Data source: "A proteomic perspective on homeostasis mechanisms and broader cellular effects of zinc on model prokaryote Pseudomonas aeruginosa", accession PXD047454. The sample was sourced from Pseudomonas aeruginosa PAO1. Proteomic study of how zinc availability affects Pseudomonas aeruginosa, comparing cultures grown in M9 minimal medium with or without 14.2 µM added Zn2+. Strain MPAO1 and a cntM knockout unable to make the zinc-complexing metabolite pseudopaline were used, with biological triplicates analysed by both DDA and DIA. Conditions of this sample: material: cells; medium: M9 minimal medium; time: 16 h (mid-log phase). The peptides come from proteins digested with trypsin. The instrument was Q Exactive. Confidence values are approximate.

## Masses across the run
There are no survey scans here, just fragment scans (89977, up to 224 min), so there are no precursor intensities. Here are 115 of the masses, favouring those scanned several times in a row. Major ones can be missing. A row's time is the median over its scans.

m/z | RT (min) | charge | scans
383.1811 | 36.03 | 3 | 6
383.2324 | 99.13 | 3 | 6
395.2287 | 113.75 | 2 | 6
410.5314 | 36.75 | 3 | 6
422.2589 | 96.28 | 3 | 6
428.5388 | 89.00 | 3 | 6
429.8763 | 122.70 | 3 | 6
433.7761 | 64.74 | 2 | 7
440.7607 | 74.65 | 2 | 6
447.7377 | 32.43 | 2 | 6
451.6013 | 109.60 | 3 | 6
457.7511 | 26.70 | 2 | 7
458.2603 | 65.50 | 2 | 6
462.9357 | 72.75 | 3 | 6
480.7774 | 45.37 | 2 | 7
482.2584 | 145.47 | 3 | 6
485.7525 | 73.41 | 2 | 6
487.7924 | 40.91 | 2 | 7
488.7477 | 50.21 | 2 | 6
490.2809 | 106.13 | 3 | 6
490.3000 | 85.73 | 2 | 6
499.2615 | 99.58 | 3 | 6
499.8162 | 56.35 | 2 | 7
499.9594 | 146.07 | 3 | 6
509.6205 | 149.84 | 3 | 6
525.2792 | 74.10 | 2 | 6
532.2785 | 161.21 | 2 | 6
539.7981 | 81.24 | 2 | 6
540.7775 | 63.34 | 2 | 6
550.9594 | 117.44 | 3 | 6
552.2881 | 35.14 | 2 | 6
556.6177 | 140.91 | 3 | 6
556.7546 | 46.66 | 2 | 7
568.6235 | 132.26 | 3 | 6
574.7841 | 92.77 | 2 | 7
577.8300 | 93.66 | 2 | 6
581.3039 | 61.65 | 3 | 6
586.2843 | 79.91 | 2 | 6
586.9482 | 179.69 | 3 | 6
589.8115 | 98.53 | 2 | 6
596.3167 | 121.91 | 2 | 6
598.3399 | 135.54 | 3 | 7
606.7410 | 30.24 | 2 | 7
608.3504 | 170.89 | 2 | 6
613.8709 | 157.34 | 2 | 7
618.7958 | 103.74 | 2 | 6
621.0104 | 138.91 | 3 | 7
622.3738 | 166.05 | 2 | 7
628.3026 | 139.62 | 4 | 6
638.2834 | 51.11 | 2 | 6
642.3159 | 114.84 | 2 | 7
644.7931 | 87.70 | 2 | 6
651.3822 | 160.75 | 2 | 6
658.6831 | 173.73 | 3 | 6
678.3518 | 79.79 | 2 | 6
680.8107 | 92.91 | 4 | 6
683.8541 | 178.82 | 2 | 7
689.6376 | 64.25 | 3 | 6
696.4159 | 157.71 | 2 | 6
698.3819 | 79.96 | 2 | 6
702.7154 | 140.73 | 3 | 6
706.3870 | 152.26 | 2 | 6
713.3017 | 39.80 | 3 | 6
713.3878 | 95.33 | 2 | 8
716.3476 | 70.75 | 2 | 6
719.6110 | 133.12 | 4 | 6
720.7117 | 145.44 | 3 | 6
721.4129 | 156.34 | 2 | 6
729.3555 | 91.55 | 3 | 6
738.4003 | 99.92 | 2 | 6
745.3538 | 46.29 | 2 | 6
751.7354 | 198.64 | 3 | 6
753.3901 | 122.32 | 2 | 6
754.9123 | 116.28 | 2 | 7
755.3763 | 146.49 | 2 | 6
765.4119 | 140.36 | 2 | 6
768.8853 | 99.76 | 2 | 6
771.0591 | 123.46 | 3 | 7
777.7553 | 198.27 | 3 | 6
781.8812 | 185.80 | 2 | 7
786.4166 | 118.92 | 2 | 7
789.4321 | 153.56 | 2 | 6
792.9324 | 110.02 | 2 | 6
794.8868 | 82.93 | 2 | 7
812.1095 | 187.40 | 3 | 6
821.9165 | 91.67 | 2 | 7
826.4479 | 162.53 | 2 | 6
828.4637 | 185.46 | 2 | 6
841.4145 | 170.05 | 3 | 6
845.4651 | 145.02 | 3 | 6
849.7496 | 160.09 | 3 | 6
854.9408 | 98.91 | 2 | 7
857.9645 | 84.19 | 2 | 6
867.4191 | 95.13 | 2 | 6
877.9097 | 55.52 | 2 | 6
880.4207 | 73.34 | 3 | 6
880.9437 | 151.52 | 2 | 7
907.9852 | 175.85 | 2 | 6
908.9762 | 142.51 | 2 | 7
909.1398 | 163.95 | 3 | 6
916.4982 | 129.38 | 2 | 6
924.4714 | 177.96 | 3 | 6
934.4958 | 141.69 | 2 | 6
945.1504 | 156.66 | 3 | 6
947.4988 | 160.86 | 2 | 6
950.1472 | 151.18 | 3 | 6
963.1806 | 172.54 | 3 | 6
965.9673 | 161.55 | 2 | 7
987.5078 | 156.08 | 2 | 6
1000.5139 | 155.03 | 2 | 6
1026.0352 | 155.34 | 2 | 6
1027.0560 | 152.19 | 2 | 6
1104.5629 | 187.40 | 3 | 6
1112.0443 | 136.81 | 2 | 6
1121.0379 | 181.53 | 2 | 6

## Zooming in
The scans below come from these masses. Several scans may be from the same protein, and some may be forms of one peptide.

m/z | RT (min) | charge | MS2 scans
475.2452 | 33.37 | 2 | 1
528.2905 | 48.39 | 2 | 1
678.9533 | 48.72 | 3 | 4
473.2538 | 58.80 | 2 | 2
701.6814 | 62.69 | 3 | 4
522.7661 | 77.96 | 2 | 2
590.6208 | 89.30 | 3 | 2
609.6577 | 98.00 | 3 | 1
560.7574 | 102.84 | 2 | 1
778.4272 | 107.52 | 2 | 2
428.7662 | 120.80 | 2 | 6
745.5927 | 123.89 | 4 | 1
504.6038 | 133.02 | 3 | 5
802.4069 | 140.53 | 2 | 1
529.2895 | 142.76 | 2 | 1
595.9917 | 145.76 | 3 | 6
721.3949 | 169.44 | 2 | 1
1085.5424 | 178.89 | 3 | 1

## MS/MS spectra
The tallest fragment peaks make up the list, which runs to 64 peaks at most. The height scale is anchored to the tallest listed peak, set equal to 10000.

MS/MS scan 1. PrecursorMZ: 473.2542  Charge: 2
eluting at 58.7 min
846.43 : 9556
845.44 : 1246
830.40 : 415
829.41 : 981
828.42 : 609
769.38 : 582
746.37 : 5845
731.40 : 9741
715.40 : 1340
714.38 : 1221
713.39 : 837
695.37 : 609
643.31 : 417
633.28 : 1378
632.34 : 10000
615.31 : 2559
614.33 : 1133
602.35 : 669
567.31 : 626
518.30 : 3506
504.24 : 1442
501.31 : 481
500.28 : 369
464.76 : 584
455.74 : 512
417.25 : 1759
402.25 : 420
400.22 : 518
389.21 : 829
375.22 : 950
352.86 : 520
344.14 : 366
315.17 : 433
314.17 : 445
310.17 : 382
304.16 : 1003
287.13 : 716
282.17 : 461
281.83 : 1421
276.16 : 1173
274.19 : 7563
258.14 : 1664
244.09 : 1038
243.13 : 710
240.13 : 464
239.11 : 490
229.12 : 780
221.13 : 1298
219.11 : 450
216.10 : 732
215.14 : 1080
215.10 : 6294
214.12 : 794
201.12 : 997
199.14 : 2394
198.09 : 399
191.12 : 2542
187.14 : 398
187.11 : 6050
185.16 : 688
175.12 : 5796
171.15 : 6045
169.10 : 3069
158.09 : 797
Putative peptide: VDVNTLER
Estimated confidence: 99%
Annotated peaks: {"158.09": "y1-NH3+", "175.12": "y1+", "187.11": "a2+", "198.09": "internal NT-H2O", "214.12": "internal VN", "215.10": "b2+", "216.10": "internal NT", "243.13": "internal LE", "287.13": "y2-NH3+", "304.16": "y2+", "314.17": "b3+", "315.17": "internal VNT", "400.22": "y3-NH3+", "417.25": "y3+", "500.28": "y4-H2O+", "614.33": "y5-H2O+", "615.31": "y5-NH3+", "632.34": "y5+", "713.39": "y6-H2O+", "714.38": "y6-NH3+", "731.40": "y6+", "828.42": "y7-H2O+", "829.41": "y7-NH3+", "846.43": "y7+"}

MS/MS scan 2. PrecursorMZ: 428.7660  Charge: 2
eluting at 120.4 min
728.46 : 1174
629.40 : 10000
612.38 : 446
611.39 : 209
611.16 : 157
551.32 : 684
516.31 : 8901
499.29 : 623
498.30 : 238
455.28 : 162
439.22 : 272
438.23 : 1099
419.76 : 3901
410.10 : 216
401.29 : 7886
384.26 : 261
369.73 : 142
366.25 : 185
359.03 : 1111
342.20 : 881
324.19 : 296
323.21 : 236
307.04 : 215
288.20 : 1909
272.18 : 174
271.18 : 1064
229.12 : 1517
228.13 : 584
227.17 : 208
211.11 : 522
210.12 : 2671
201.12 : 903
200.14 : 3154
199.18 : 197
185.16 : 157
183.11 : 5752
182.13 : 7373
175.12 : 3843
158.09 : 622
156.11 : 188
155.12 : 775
Putative peptide: QVLDLLR
Estimated confidence: 99%
Annotated peaks: {"158.09": "y1-NH3+", "175.12": "y1+", "199.18": "internal LL-CO", "200.14": "a2+", "201.12": "internal LD-CO", "210.12": "b2-H2O+", "211.11": "b2-NH3+", "227.17": "internal LL", "228.13": "b2+", "229.12": "internal LD", "271.18": "y2-NH3+", "288.20": "y2+", "323.21": "b3-H2O+", "324.19": "b3-NH3+", "342.20": "internal LDL", "384.26": "y3-NH3+", "401.29": "y3+", "419.76": "prec-H2O++", "438.23": "b4-H2O+", "455.28": "internal LDLL", "498.30": "y4-H2O+", "499.29": "y4-NH3+", "516.31": "y4+", "551.32": "b5-H2O+", "611.39": "y5-H2O+", "629.40": "y5+", "728.46": "y6+"}

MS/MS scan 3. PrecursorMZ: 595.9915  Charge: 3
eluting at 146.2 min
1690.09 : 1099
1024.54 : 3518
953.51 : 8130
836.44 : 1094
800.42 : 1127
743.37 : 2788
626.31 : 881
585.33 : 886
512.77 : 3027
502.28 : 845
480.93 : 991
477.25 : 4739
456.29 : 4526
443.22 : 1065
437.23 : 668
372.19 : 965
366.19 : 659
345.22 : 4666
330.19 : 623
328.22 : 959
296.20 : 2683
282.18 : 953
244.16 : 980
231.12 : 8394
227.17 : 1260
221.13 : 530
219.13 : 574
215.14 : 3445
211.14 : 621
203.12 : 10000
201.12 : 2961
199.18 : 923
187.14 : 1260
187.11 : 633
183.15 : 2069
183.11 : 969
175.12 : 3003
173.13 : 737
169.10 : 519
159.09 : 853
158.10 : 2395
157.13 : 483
Putative peptide: unassigned

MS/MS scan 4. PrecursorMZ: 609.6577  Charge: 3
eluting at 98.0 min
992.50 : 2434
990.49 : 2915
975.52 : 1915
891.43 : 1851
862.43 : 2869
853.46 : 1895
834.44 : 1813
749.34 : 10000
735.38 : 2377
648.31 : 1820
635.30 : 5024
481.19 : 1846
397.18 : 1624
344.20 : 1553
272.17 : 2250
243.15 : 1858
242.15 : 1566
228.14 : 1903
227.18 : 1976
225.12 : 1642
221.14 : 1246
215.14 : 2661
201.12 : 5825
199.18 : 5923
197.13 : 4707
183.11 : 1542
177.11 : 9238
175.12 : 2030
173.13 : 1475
Putative peptide: LSHSNITVLINGESGTGK
Estimated confidence: 90%
Annotated peaks: {"173.13": "a2+", "183.11": "b2-H2O+", "197.13": "internal IT-H2O", "199.18": "internal LI-CO", "201.12": "b2+", "215.14": "internal IT", "225.12": "y5++", "227.18": "internal LI", "228.14": "internal NI", "635.30": "y7+", "735.38": "b7-H2O+", "749.34": "y8+", "834.44": "b8-H2O+", "862.43": "y9+", "975.52": "y10+"}

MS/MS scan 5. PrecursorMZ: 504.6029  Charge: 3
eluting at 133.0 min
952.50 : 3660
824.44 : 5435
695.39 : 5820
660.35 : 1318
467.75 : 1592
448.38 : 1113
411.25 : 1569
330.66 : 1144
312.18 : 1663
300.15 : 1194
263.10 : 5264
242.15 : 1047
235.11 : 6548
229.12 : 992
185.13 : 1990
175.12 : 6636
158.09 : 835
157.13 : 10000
Putative peptide: ALDFLQENGLVHR
Estimated confidence: 99%
Annotated peaks: {"157.13": "a2+", "158.09": "y1-NH3+", "175.12": "y1+", "185.13": "b2+", "229.12": "internal LD", "235.11": "internal DF-CO", "242.15": "internal LQ", "263.10": "internal DF", "300.15": "b3+", "312.18": "y2+", "411.25": "y3+", "467.75": "y8-H2O++", "660.35": "b12-H2O++", "695.39": "y6+", "824.44": "y7+", "952.50": "y8+"}

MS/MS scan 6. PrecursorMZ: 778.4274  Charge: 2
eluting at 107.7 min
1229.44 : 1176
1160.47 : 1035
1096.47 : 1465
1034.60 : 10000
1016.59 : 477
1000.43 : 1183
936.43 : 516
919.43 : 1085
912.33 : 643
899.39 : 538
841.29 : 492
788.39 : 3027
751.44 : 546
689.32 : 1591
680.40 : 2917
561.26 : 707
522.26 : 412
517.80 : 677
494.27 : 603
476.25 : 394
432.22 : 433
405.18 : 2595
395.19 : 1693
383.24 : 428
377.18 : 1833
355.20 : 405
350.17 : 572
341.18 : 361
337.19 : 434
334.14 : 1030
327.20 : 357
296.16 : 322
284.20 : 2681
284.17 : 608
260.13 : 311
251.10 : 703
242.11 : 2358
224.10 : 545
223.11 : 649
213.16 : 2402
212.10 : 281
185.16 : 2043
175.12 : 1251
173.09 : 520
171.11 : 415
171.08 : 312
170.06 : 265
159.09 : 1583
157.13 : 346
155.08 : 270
Putative peptide: ATSYVPGSIPSIVHK
Estimated confidence: 90%
Annotated peaks: {"155.08": "b2-H2O+", "173.09": "b2+", "242.11": "b3-H2O+", "260.13": "b3+", "284.17": "y2+", "341.18": "internal VPGS", "350.17": "internal SYV", "355.20": "internal PGSI", "383.24": "y3+", "405.18": "b4-H2O+", "517.80": "y10++", "522.26": "b5+", "680.40": "y6+", "1016.59": "y10-H2O+", "1034.60": "y10+"}

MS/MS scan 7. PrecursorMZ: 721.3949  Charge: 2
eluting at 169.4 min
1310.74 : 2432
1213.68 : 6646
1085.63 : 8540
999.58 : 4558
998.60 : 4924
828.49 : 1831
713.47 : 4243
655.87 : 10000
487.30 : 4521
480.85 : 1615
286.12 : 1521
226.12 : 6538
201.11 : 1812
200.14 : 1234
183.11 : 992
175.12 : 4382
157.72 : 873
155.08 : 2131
Putative peptide: MPGASGLDLLAQIR
Estimated confidence: 99%
Annotated peaks: {"155.08": "internal PG", "175.12": "y1+", "201.11": "a2+", "226.12": "internal PGA", "286.12": "b3+", "487.30": "y4+", "655.87": "y13++", "713.47": "y6+", "828.49": "y7+", "998.60": "y9+", "1085.63": "y10+", "1213.68": "y12+", "1310.74": "y13+"}

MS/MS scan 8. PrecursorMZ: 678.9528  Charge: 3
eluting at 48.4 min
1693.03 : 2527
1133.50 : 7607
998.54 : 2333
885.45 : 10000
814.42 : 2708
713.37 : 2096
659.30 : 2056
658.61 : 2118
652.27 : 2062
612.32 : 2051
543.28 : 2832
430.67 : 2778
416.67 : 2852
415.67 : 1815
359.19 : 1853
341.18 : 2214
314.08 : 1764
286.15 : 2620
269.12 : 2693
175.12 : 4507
Putative peptide: not identified
Some peaks fit a peptide that may have been co-isolated: GTLSIATTHTQAR/2 at m/z 678.87, with y1+ 175.12, y5+ 612.32, y6+ 713.37, y7+ 814.42, y8+ 885.45, y9+ 998.54

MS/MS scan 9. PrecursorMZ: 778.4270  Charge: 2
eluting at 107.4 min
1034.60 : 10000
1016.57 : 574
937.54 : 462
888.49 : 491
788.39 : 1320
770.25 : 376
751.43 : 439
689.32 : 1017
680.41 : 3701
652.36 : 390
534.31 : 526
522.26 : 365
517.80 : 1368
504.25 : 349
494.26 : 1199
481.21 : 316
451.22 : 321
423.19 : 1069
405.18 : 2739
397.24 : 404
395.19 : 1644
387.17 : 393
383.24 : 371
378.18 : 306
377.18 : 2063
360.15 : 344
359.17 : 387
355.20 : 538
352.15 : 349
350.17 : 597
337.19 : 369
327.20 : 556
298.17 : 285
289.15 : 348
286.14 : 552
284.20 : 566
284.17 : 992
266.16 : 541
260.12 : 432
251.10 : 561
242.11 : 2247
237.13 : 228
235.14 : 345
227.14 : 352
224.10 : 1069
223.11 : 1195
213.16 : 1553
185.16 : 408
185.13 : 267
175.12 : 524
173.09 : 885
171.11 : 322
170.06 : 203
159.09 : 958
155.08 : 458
Same precursor as scan 6 and at about the same time. The peaks in common include scan 6's b2+, b3+, b5+, y2+, y3+, y6+, y10+ and y10++.
Putative peptide: ATSYVPGSIPSIVHK
Estimated confidence: 99%
Annotated peaks: {"155.08": "b2-H2O+", "173.09": "b2+", "185.16": "internal IV-CO", "213.16": "internal IV", "223.11": "internal SY-CO", "237.13": "internal VH", "242.11": "b3-H2O+", "251.10": "internal SY", "260.12": "b3+", "266.16": "y2-H2O+", "284.17": "y2+", "298.17": "internal SIP", "350.17": "internal SYV", "352.15": "internal TSY", "355.20": "internal PGSI", "383.24": "y3+", "395.19": "a4+", "397.24": "internal PSIV", "405.18": "b4-H2O+", "423.19": "b4+", "451.22": "internal TSYV", "494.26": "a5+", "504.25": "b5-H2O+", "517.80": "y10++", "522.26": "b5+", "534.31": "internal PSIVH", "680.41": "y6+", "937.54": "y9+", "1034.60": "y10+"}

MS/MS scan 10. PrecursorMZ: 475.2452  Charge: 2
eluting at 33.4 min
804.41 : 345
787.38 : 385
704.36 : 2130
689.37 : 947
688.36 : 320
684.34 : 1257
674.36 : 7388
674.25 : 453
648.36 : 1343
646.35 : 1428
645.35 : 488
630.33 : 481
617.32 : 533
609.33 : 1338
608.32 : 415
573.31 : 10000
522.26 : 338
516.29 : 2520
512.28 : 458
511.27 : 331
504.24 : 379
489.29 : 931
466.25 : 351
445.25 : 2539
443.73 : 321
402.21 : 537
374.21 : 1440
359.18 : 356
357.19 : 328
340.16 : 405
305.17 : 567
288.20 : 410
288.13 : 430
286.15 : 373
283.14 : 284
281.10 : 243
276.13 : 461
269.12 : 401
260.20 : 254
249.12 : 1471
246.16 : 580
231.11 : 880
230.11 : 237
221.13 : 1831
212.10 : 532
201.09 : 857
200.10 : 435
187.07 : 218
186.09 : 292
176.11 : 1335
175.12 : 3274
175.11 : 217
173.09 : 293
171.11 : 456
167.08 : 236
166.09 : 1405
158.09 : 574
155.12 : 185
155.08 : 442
Putative peptide: GAFTGAAAQR
Estimated confidence: 99%
Annotated peaks: {"158.09": "y1-NH3+", "175.12": "y1+", "200.10": "internal AQ", "212.10": "internal TGA-H2O", "221.13": "internal FT-CO", "230.11": "internal TGA", "231.11": "internal FT-H2O", "249.12": "internal FT", "276.13": "b3+", "286.15": "y2-NH3+", "357.19": "y3-NH3+", "374.21": "y3+", "402.21": "y8-H2O++", "445.25": "y4+", "516.29": "y5+", "573.31": "y6+", "674.36": "y7+"}

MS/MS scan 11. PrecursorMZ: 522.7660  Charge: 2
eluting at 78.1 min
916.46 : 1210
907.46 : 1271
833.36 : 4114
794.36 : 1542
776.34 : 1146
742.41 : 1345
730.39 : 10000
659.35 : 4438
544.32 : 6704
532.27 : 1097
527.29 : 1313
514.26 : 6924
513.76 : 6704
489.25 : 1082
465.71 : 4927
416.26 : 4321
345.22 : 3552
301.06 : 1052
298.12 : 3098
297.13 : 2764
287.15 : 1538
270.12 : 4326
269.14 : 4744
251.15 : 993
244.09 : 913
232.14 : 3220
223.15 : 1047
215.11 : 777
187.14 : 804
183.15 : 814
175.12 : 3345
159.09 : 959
Putative peptide: QWADQALGR
Estimated confidence: 99%
Annotated peaks: {"159.09": "imm. W", "175.12": "y1+", "215.11": "y2-NH3+", "232.14": "y2+", "244.09": "internal DQ", "287.15": "a2+", "297.13": "b2-H2O+", "298.12": "b2-NH3+", "345.22": "y3+", "416.26": "y4+", "513.76": "prec-H2O++", "514.26": "prec-H2O++ isotope", "527.29": "y5-NH3+", "544.32": "y5+", "659.35": "y6+", "730.39": "y7+", "916.46": "y8+"}

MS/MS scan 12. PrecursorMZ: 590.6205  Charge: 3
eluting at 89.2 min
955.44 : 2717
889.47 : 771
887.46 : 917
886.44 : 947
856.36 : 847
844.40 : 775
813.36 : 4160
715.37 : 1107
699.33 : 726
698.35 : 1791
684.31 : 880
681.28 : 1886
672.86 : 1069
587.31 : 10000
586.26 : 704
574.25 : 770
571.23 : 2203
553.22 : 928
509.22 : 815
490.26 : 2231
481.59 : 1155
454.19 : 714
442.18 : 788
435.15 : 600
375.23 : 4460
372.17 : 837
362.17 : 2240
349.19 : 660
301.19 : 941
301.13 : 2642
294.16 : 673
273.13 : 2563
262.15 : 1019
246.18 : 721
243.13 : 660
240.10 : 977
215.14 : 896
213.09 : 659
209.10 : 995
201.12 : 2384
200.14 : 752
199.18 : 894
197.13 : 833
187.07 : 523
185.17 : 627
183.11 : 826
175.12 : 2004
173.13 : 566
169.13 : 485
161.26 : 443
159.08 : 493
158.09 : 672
Putative peptide: TC(+57.02)HTAIELEQPDISR
Estimated confidence: 99%
Annotated peaks: {"158.09": "y1-NH3+", "173.13": "internal IS-CO", "175.12": "y1+", "183.11": "internal IS-H2O", "201.12": "internal IS", "213.09": "internal PD", "215.14": "internal IE-CO", "243.13": "internal IE", "262.15": "y2+", "294.16": "y5++", "349.19": "y6-H2O++", "375.23": "y3+", "490.26": "y4+", "553.22": "b5-H2O+", "571.23": "b5+", "587.31": "y5+", "684.31": "b6+", "698.35": "y6-NH3+", "715.37": "y6+", "813.36": "b7+"}

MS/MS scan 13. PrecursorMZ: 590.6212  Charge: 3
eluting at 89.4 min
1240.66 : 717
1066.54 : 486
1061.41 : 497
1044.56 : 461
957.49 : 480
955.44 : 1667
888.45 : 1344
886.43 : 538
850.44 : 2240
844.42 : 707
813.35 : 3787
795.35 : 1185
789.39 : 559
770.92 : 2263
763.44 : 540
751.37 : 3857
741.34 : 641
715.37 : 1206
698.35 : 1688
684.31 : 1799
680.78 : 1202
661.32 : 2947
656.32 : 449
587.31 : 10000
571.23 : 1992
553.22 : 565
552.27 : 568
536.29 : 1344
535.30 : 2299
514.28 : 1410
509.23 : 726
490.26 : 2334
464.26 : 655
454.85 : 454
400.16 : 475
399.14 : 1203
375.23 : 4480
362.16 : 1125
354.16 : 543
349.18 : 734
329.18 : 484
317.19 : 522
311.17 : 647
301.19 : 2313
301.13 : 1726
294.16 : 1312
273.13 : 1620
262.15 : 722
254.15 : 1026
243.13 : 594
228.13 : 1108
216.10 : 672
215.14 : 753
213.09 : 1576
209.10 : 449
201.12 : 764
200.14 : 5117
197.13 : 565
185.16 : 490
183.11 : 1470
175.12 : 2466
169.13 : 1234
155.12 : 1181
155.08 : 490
Same precursor as scan 12 and at about the same time. Recurring here: scan 12's b7+, y1+, y2+, y3+, y4+, y5+, y5++ and y6+.
Putative peptide: TC(+57.02)HTAIELEQPDISR
Estimated confidence: 99%
Annotated peaks: {"175.12": "y1+", "183.11": "internal IS-H2O", "201.12": "internal IS", "213.09": "internal PD", "215.14": "internal IE-CO", "243.13": "internal IE", "262.15": "y2+", "294.16": "y5++", "349.18": "y6-H2O++", "375.23": "y3+", "399.14": "b3+", "490.26": "y4+", "553.22": "b5-H2O+", "571.23": "b5+", "587.31": "y5+", "656.32": "a6+", "684.31": "b6+", "698.35": "y6-NH3+", "715.37": "y6+", "795.35": "b7-H2O+", "813.35": "b7+", "844.42": "y7+", "957.49": "y8+"}

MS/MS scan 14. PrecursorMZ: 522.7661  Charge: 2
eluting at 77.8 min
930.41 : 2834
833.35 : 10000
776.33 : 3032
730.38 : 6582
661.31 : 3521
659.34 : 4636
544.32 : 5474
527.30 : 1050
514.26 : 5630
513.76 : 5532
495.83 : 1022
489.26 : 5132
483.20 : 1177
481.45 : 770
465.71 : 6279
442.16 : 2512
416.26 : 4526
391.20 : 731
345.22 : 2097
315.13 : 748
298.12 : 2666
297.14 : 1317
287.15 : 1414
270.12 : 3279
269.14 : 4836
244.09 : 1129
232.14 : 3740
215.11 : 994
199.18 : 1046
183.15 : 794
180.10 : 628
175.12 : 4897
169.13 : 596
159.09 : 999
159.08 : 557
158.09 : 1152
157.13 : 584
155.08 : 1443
The same precursor as scan 11 and at about the same time. Recurring here: scan 11's y1+, y2+, y3+, y4+, y5+, y6+ and y7+.
Putative peptide: QWADQALGR
Estimated confidence: 99%
Annotated peaks: {"158.09": "y1-NH3+", "159.09": "imm. W", "175.12": "y1+", "215.11": "y2-NH3+", "232.14": "y2+", "244.09": "internal DQ", "287.15": "a2+", "297.14": "b2-H2O+", "298.12": "b2-NH3+", "315.13": "internal ADQ", "345.22": "y3+", "416.26": "y4+", "483.20": "b4-H2O+", "513.76": "prec-H2O++", "514.26": "prec-H2O++ isotope", "527.30": "y5-NH3+", "544.32": "y5+", "659.34": "y6+", "730.38": "y7+"}
Further peaks fit a co-eluting peptide: LPGDGDWAGR/2 at m/z 522.25, with y4+ 489.26, y6+ 661.31, y7+ 776.33, y8+ 833.35, y9+ 930.41

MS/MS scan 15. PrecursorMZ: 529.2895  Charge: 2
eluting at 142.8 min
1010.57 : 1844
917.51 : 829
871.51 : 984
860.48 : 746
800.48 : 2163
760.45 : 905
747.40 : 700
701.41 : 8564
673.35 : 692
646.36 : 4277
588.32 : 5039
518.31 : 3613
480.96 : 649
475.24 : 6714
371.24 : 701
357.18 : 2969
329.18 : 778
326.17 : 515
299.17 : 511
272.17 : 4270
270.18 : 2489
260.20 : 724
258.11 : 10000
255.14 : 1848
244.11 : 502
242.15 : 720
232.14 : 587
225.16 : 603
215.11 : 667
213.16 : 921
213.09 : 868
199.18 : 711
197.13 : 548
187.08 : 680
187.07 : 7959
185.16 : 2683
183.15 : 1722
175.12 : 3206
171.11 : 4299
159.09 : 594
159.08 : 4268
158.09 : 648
Putative peptide: DAAVLLGWGR
Estimated confidence: 90%
Annotated peaks: {"158.09": "y1-NH3+", "159.08": "a2+", "159.09": "imm. W", "175.12": "y1+", "185.16": "internal VL-CO", "187.07": "b2+", "213.16": "internal VL", "215.11": "y2-NH3+", "232.14": "y2+", "242.15": "internal AAV", "244.11": "internal GW", "258.11": "b3+", "329.18": "a4+", "357.18": "b4+", "475.24": "y4+", "588.32": "y5+", "701.41": "y6+", "800.48": "y7+", "871.51": "y8+"}
Further peaks fit a co-eluting peptide: VAVIGTGASAIQFVPR/3 at m/z 529.31, with b2+ 171.11, b3+ 270.18, y2+ 272.17, y3+ 371.24, y4+ 518.31, y5+ 646.36, y8+ 917.51

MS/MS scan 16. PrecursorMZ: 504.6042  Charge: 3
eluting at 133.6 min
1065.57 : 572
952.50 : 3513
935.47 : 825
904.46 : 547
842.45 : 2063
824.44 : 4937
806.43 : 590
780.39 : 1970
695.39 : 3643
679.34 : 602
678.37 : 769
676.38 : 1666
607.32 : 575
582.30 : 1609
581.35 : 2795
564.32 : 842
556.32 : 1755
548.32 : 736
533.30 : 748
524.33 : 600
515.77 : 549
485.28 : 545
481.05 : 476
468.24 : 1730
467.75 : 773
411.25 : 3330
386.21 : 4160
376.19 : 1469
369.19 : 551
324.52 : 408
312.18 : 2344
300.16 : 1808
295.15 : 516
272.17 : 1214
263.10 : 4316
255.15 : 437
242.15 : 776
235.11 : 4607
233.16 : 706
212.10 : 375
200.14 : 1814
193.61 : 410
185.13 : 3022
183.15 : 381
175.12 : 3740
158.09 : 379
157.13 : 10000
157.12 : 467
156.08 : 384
The same precursor as scan 5. Shared peaks include that scan's b2+, b3+, y1+, y2+, y3+, y6+, y7+ and y8+.
Putative peptide: ALDFLQENGLVHR
Estimated confidence: 99%
Annotated peaks: {"157.13": "a2+", "158.09": "y1-NH3+", "175.12": "y1+", "185.13": "b2+", "235.11": "internal DF-CO", "242.15": "internal LQ", "263.10": "internal DF", "295.15": "y2-NH3+", "300.16": "b3+", "312.18": "y2+", "376.19": "internal LDF", "411.25": "y3+", "467.75": "y8-H2O++", "468.24": "y8-NH3++", "524.33": "y4+", "533.30": "y9++", "581.35": "y5+", "678.37": "y6-NH3+", "695.39": "y6+", "806.43": "y7-H2O+", "824.44": "y7+", "935.47": "y8-NH3+", "952.50": "y8+", "1065.57": "y9+"}
Further peaks fit a co-eluting peptide: GVRPGDLFLAVPGGR/3 at m/z 504.29, with y4+ 386.21, y5+ 485.28, y6+ 556.32, b6+ 582.30, b8+ 842.45

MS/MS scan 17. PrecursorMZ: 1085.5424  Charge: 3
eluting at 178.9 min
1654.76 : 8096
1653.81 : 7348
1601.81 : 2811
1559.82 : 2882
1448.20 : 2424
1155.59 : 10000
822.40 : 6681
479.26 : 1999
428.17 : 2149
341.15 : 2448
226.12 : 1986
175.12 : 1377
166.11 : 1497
Putative peptide: EVHIDDLPPELLTQPQDSAPAANWEQALR selected as M+1
Estimated confidence: 60%
Other candidates: something unlisted (40%)
Annotated peaks: {"175.12": "y1+", "226.12": "internal QP", "341.15": "internal PQD", "479.26": "b4+", "822.40": "b7+", "1155.59": "y10+", "1448.20": "b26++", "1653.81": "y15+"}

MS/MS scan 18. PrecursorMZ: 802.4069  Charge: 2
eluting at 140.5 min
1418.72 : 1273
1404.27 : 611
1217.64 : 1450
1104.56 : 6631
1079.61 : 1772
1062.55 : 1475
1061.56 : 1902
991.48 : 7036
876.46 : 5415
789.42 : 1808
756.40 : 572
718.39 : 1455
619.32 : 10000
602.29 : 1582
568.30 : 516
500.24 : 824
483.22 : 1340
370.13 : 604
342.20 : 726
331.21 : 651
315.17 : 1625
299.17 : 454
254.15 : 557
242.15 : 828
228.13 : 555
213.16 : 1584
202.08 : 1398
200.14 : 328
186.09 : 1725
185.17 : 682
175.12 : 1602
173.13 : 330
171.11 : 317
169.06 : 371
Putative peptide: GQSNLLDSAVPAFER
Estimated confidence: 99%
Annotated peaks: {"169.06": "b2-NH3+", "171.11": "internal AV", "175.12": "y1+", "186.09": "b2+", "200.14": "internal NL-CO", "202.08": "internal SN", "228.13": "internal NL", "315.17": "internal SNL", "342.20": "internal LLD", "370.13": "b4-NH3+", "483.22": "b5-NH3+", "500.24": "b5+", "602.29": "y5-NH3+", "619.32": "y5+", "718.39": "y6+", "789.42": "y7+", "876.46": "y8+", "991.48": "y9+", "1104.56": "y10+", "1217.64": "y11+", "1418.72": "y13+"}

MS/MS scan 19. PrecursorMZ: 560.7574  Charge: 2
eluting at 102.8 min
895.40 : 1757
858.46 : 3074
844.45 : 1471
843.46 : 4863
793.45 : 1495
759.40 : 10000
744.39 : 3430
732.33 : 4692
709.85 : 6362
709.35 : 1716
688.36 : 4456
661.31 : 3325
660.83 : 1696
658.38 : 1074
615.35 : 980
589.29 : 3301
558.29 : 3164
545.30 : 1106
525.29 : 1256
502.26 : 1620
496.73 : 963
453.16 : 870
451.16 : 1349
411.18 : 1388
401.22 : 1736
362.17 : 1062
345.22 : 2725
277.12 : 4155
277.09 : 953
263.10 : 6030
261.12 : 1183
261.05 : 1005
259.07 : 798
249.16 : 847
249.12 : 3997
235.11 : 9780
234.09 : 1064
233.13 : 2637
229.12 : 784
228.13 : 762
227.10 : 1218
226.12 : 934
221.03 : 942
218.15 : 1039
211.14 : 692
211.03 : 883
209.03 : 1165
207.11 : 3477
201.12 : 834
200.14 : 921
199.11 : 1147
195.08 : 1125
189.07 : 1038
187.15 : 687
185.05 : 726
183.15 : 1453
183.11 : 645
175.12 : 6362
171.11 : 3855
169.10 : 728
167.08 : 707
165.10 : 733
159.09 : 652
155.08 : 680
Putative peptide: unknown

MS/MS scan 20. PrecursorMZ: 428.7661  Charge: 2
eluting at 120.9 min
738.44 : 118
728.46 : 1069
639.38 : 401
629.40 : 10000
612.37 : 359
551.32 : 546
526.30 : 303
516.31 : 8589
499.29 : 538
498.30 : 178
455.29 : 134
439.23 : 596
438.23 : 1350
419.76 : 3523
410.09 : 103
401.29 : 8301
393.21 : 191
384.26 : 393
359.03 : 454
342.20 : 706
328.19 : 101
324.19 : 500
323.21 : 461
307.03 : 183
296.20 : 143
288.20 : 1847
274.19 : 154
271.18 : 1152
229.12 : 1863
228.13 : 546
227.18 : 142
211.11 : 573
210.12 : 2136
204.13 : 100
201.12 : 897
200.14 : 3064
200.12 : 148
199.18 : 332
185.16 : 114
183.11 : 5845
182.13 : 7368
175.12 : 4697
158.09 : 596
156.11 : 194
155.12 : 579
The same precursor as scan 2. The peaks in common include scan 2's b2+, y1+, y2+, y3+, y4+, y5+ and y6+.
Putative peptide: QVLDLLR
Estimated confidence: 99%
Annotated peaks: {"158.09": "y1-NH3+", "175.12": "y1+", "199.18": "internal LL-CO", "200.14": "a2+", "201.12": "internal LD-CO", "210.12": "b2-H2O+", "211.11": "b2-NH3+", "227.18": "internal LL", "228.13": "b2+", "229.12": "internal LD", "271.18": "y2-NH3+", "288.20": "y2+", "323.21": "b3-H2O+", "324.19": "b3-NH3+", "328.19": "internal VLD", "342.20": "internal LDL", "384.26": "y3-NH3+", "401.29": "y3+", "419.76": "prec-H2O++", "438.23": "b4-H2O+", "455.29": "internal LDLL", "498.30": "y4-H2O+", "499.29": "y4-NH3+", "516.31": "y4+", "551.32": "b5-H2O+", "612.37": "y5-NH3+", "629.40": "y5+", "728.46": "y6+"}

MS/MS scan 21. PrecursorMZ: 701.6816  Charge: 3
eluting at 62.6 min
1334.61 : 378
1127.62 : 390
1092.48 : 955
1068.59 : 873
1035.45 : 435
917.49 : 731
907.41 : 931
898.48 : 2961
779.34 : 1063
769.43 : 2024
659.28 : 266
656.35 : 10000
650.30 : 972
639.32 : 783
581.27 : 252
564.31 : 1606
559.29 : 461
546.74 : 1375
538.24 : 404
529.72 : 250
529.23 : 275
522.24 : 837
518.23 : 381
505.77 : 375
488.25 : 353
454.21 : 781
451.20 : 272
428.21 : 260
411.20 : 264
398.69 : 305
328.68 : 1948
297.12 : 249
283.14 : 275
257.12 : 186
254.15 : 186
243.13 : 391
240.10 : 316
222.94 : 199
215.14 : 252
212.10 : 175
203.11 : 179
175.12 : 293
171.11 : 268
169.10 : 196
Putative peptide: ANQHAQEQQGLELPANQAR
Estimated confidence: 99%
Annotated peaks: {"169.10": "internal PA", "171.11": "internal GL", "175.12": "y1+", "215.14": "internal LE-CO", "243.13": "internal LE", "257.12": "internal QQ", "283.14": "internal PAN", "297.12": "b3-NH3+", "328.68": "y6++", "411.20": "internal PANQ", "428.21": "internal QGLE", "451.20": "b4+", "454.21": "b8++", "488.25": "y4+", "518.23": "b9++", "522.24": "b5+", "538.24": "b10-NH3++", "546.74": "b10++", "559.29": "y5+", "639.32": "y6-NH3+", "650.30": "b6+", "656.35": "y6+", "659.28": "b12-NH3++", "769.43": "y7+", "779.34": "b7+", "898.48": "y8+", "907.41": "b8+", "1035.45": "b9+", "1068.59": "y10+", "1092.48": "b10+", "1334.61": "b12+"}

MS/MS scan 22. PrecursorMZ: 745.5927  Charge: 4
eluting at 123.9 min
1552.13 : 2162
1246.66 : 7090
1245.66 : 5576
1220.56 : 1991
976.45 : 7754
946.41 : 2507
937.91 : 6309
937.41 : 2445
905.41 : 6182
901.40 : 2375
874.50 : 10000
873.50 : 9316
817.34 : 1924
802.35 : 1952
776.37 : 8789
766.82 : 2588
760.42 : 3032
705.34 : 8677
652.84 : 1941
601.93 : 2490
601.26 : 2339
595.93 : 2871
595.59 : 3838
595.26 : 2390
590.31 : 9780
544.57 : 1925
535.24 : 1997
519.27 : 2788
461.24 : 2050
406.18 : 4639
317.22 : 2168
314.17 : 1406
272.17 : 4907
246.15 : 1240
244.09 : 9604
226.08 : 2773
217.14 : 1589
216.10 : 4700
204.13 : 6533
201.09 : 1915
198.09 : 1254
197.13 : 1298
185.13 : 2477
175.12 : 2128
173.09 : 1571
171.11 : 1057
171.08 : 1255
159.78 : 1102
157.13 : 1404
Putative peptide: TPLAC(+57.02)QPHDHSQC(+57.02)VSTALAEADALC(+57.02)AR
Estimated confidence: 90%
Annotated peaks: {"171.11": "a2+", "175.12": "y1+", "246.15": "y2+", "314.17": "internal LAE", "406.18": "y3+", "519.27": "y4+", "544.57": "b14+++", "590.31": "y5+", "705.34": "y6+", "766.82": "b13++", "776.37": "y7+", "901.40": "b16-H2O++", "905.41": "y8+", "937.41": "b17-NH3++", "976.45": "y9+"}
Further peaks fit a co-eluting peptide: NEGDTVLSNELLGK/2 at m/z 744.88, with y2+ 204.13, b2+ 244.09, y3+ 317.22, y7+ 760.42, y8+ 873.50, y12+ 1245.66

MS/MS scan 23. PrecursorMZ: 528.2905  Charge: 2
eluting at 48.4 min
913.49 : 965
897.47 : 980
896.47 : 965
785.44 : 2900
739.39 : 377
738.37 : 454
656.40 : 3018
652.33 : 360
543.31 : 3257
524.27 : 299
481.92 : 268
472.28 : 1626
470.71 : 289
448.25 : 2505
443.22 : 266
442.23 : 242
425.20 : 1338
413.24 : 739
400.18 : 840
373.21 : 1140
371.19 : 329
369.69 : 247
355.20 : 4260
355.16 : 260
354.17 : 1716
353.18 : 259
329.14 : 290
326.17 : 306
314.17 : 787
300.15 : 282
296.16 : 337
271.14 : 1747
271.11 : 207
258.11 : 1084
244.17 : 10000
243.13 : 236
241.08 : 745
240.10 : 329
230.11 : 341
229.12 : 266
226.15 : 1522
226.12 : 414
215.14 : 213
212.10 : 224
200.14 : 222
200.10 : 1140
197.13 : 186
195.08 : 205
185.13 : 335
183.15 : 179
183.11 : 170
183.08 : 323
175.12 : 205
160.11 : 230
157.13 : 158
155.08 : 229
Putative peptide: AAQELAVEPK
Estimated confidence: 99%
Annotated peaks: {"157.13": "internal LA-CO", "185.13": "internal LA", "200.10": "internal AQ", "215.14": "internal EL-CO", "226.15": "y2-H2O+", "229.12": "internal VE", "230.11": "internal QE-CO", "240.10": "internal QE-H2O", "243.13": "internal EL", "244.17": "y2+", "258.11": "internal QE", "271.14": "b3+", "296.16": "internal ELA-H2O", "300.15": "internal AVE", "314.17": "internal ELA", "326.17": "internal VEP", "329.14": "internal AQE", "353.18": "internal QEL-H2O", "355.20": "y3-H2O+", "371.19": "internal QEL", "373.21": "y3+", "400.18": "b4+", "413.24": "internal ELAV", "442.23": "internal AQEL", "448.25": "y8-H2O++", "472.28": "y4+", "543.31": "y5+", "656.40": "y6+", "785.44": "y7+", "896.47": "y8-NH3+", "897.47": "y8-NH3+ isotope", "913.49": "y8+"}

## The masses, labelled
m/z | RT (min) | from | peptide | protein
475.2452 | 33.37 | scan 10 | GAFTGAAAQR | ntrC
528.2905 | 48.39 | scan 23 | AAQELAVEPK | ntrC
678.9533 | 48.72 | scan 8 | unassigned | -
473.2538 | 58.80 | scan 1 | VDVNTLER | cysNC
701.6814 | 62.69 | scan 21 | ANQHAQEQQGLELPANQAR | ntrC
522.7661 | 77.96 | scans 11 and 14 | QWADQALGR | ntrC
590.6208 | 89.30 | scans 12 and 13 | TC(+57.02)HTAIELEQPDISR | np20
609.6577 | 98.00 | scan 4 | LSHSNITVLINGESGTGK | ntrC
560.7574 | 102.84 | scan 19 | unassigned | -
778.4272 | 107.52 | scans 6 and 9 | ATSYVPGSIPSIVHK | cysNC
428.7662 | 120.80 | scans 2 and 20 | QVLDLLR | cysNC
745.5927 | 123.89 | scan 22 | TPLAC(+57.02)QPHDHSQC(+57.02)VSTALAEADALC(+57.02)AR | np20
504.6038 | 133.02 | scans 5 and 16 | ALDFLQENGLVHR | np20
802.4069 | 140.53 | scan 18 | GQSNLLDSAVPAFER | ntrC
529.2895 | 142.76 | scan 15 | DAAVLLGWGR | ntrC
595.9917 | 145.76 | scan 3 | unassigned | -
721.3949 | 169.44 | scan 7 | MPGASGLDLLAQIR | ntrC
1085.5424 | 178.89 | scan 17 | EVHIDDLPPELLTQPQDSAPAANWEQALR selected as M+1 (uncertain) | ntrC, if the peptide is right

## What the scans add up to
- Scans 1, 2, 6, 9 and 20: 3 peptides of Bifunctional enzyme CysN/CysC (cysNC, O50274). These scans cover residues 358-380 and 622-628 of its 633 residues.
- Scans 4, 7, 10, 11, 14, 15, 18, 21 and 23: 8 peptides of DNA-binding transcriptional regulator NtrC (ntrC, Q9HU59). These scans cover residues 58-71, 119-137, 158-175, 216-225, 330-339, 405-428 and 444-453 of its 476 residues. Scan 17 may belong here too.
- Scans 5, 12, 13, 16 and 22: 3 peptides of Transcriptional regulator np20 (np20, Q9HT74). These scans cover residues 8-34, 82-94 and 120-134 of its 167 residues.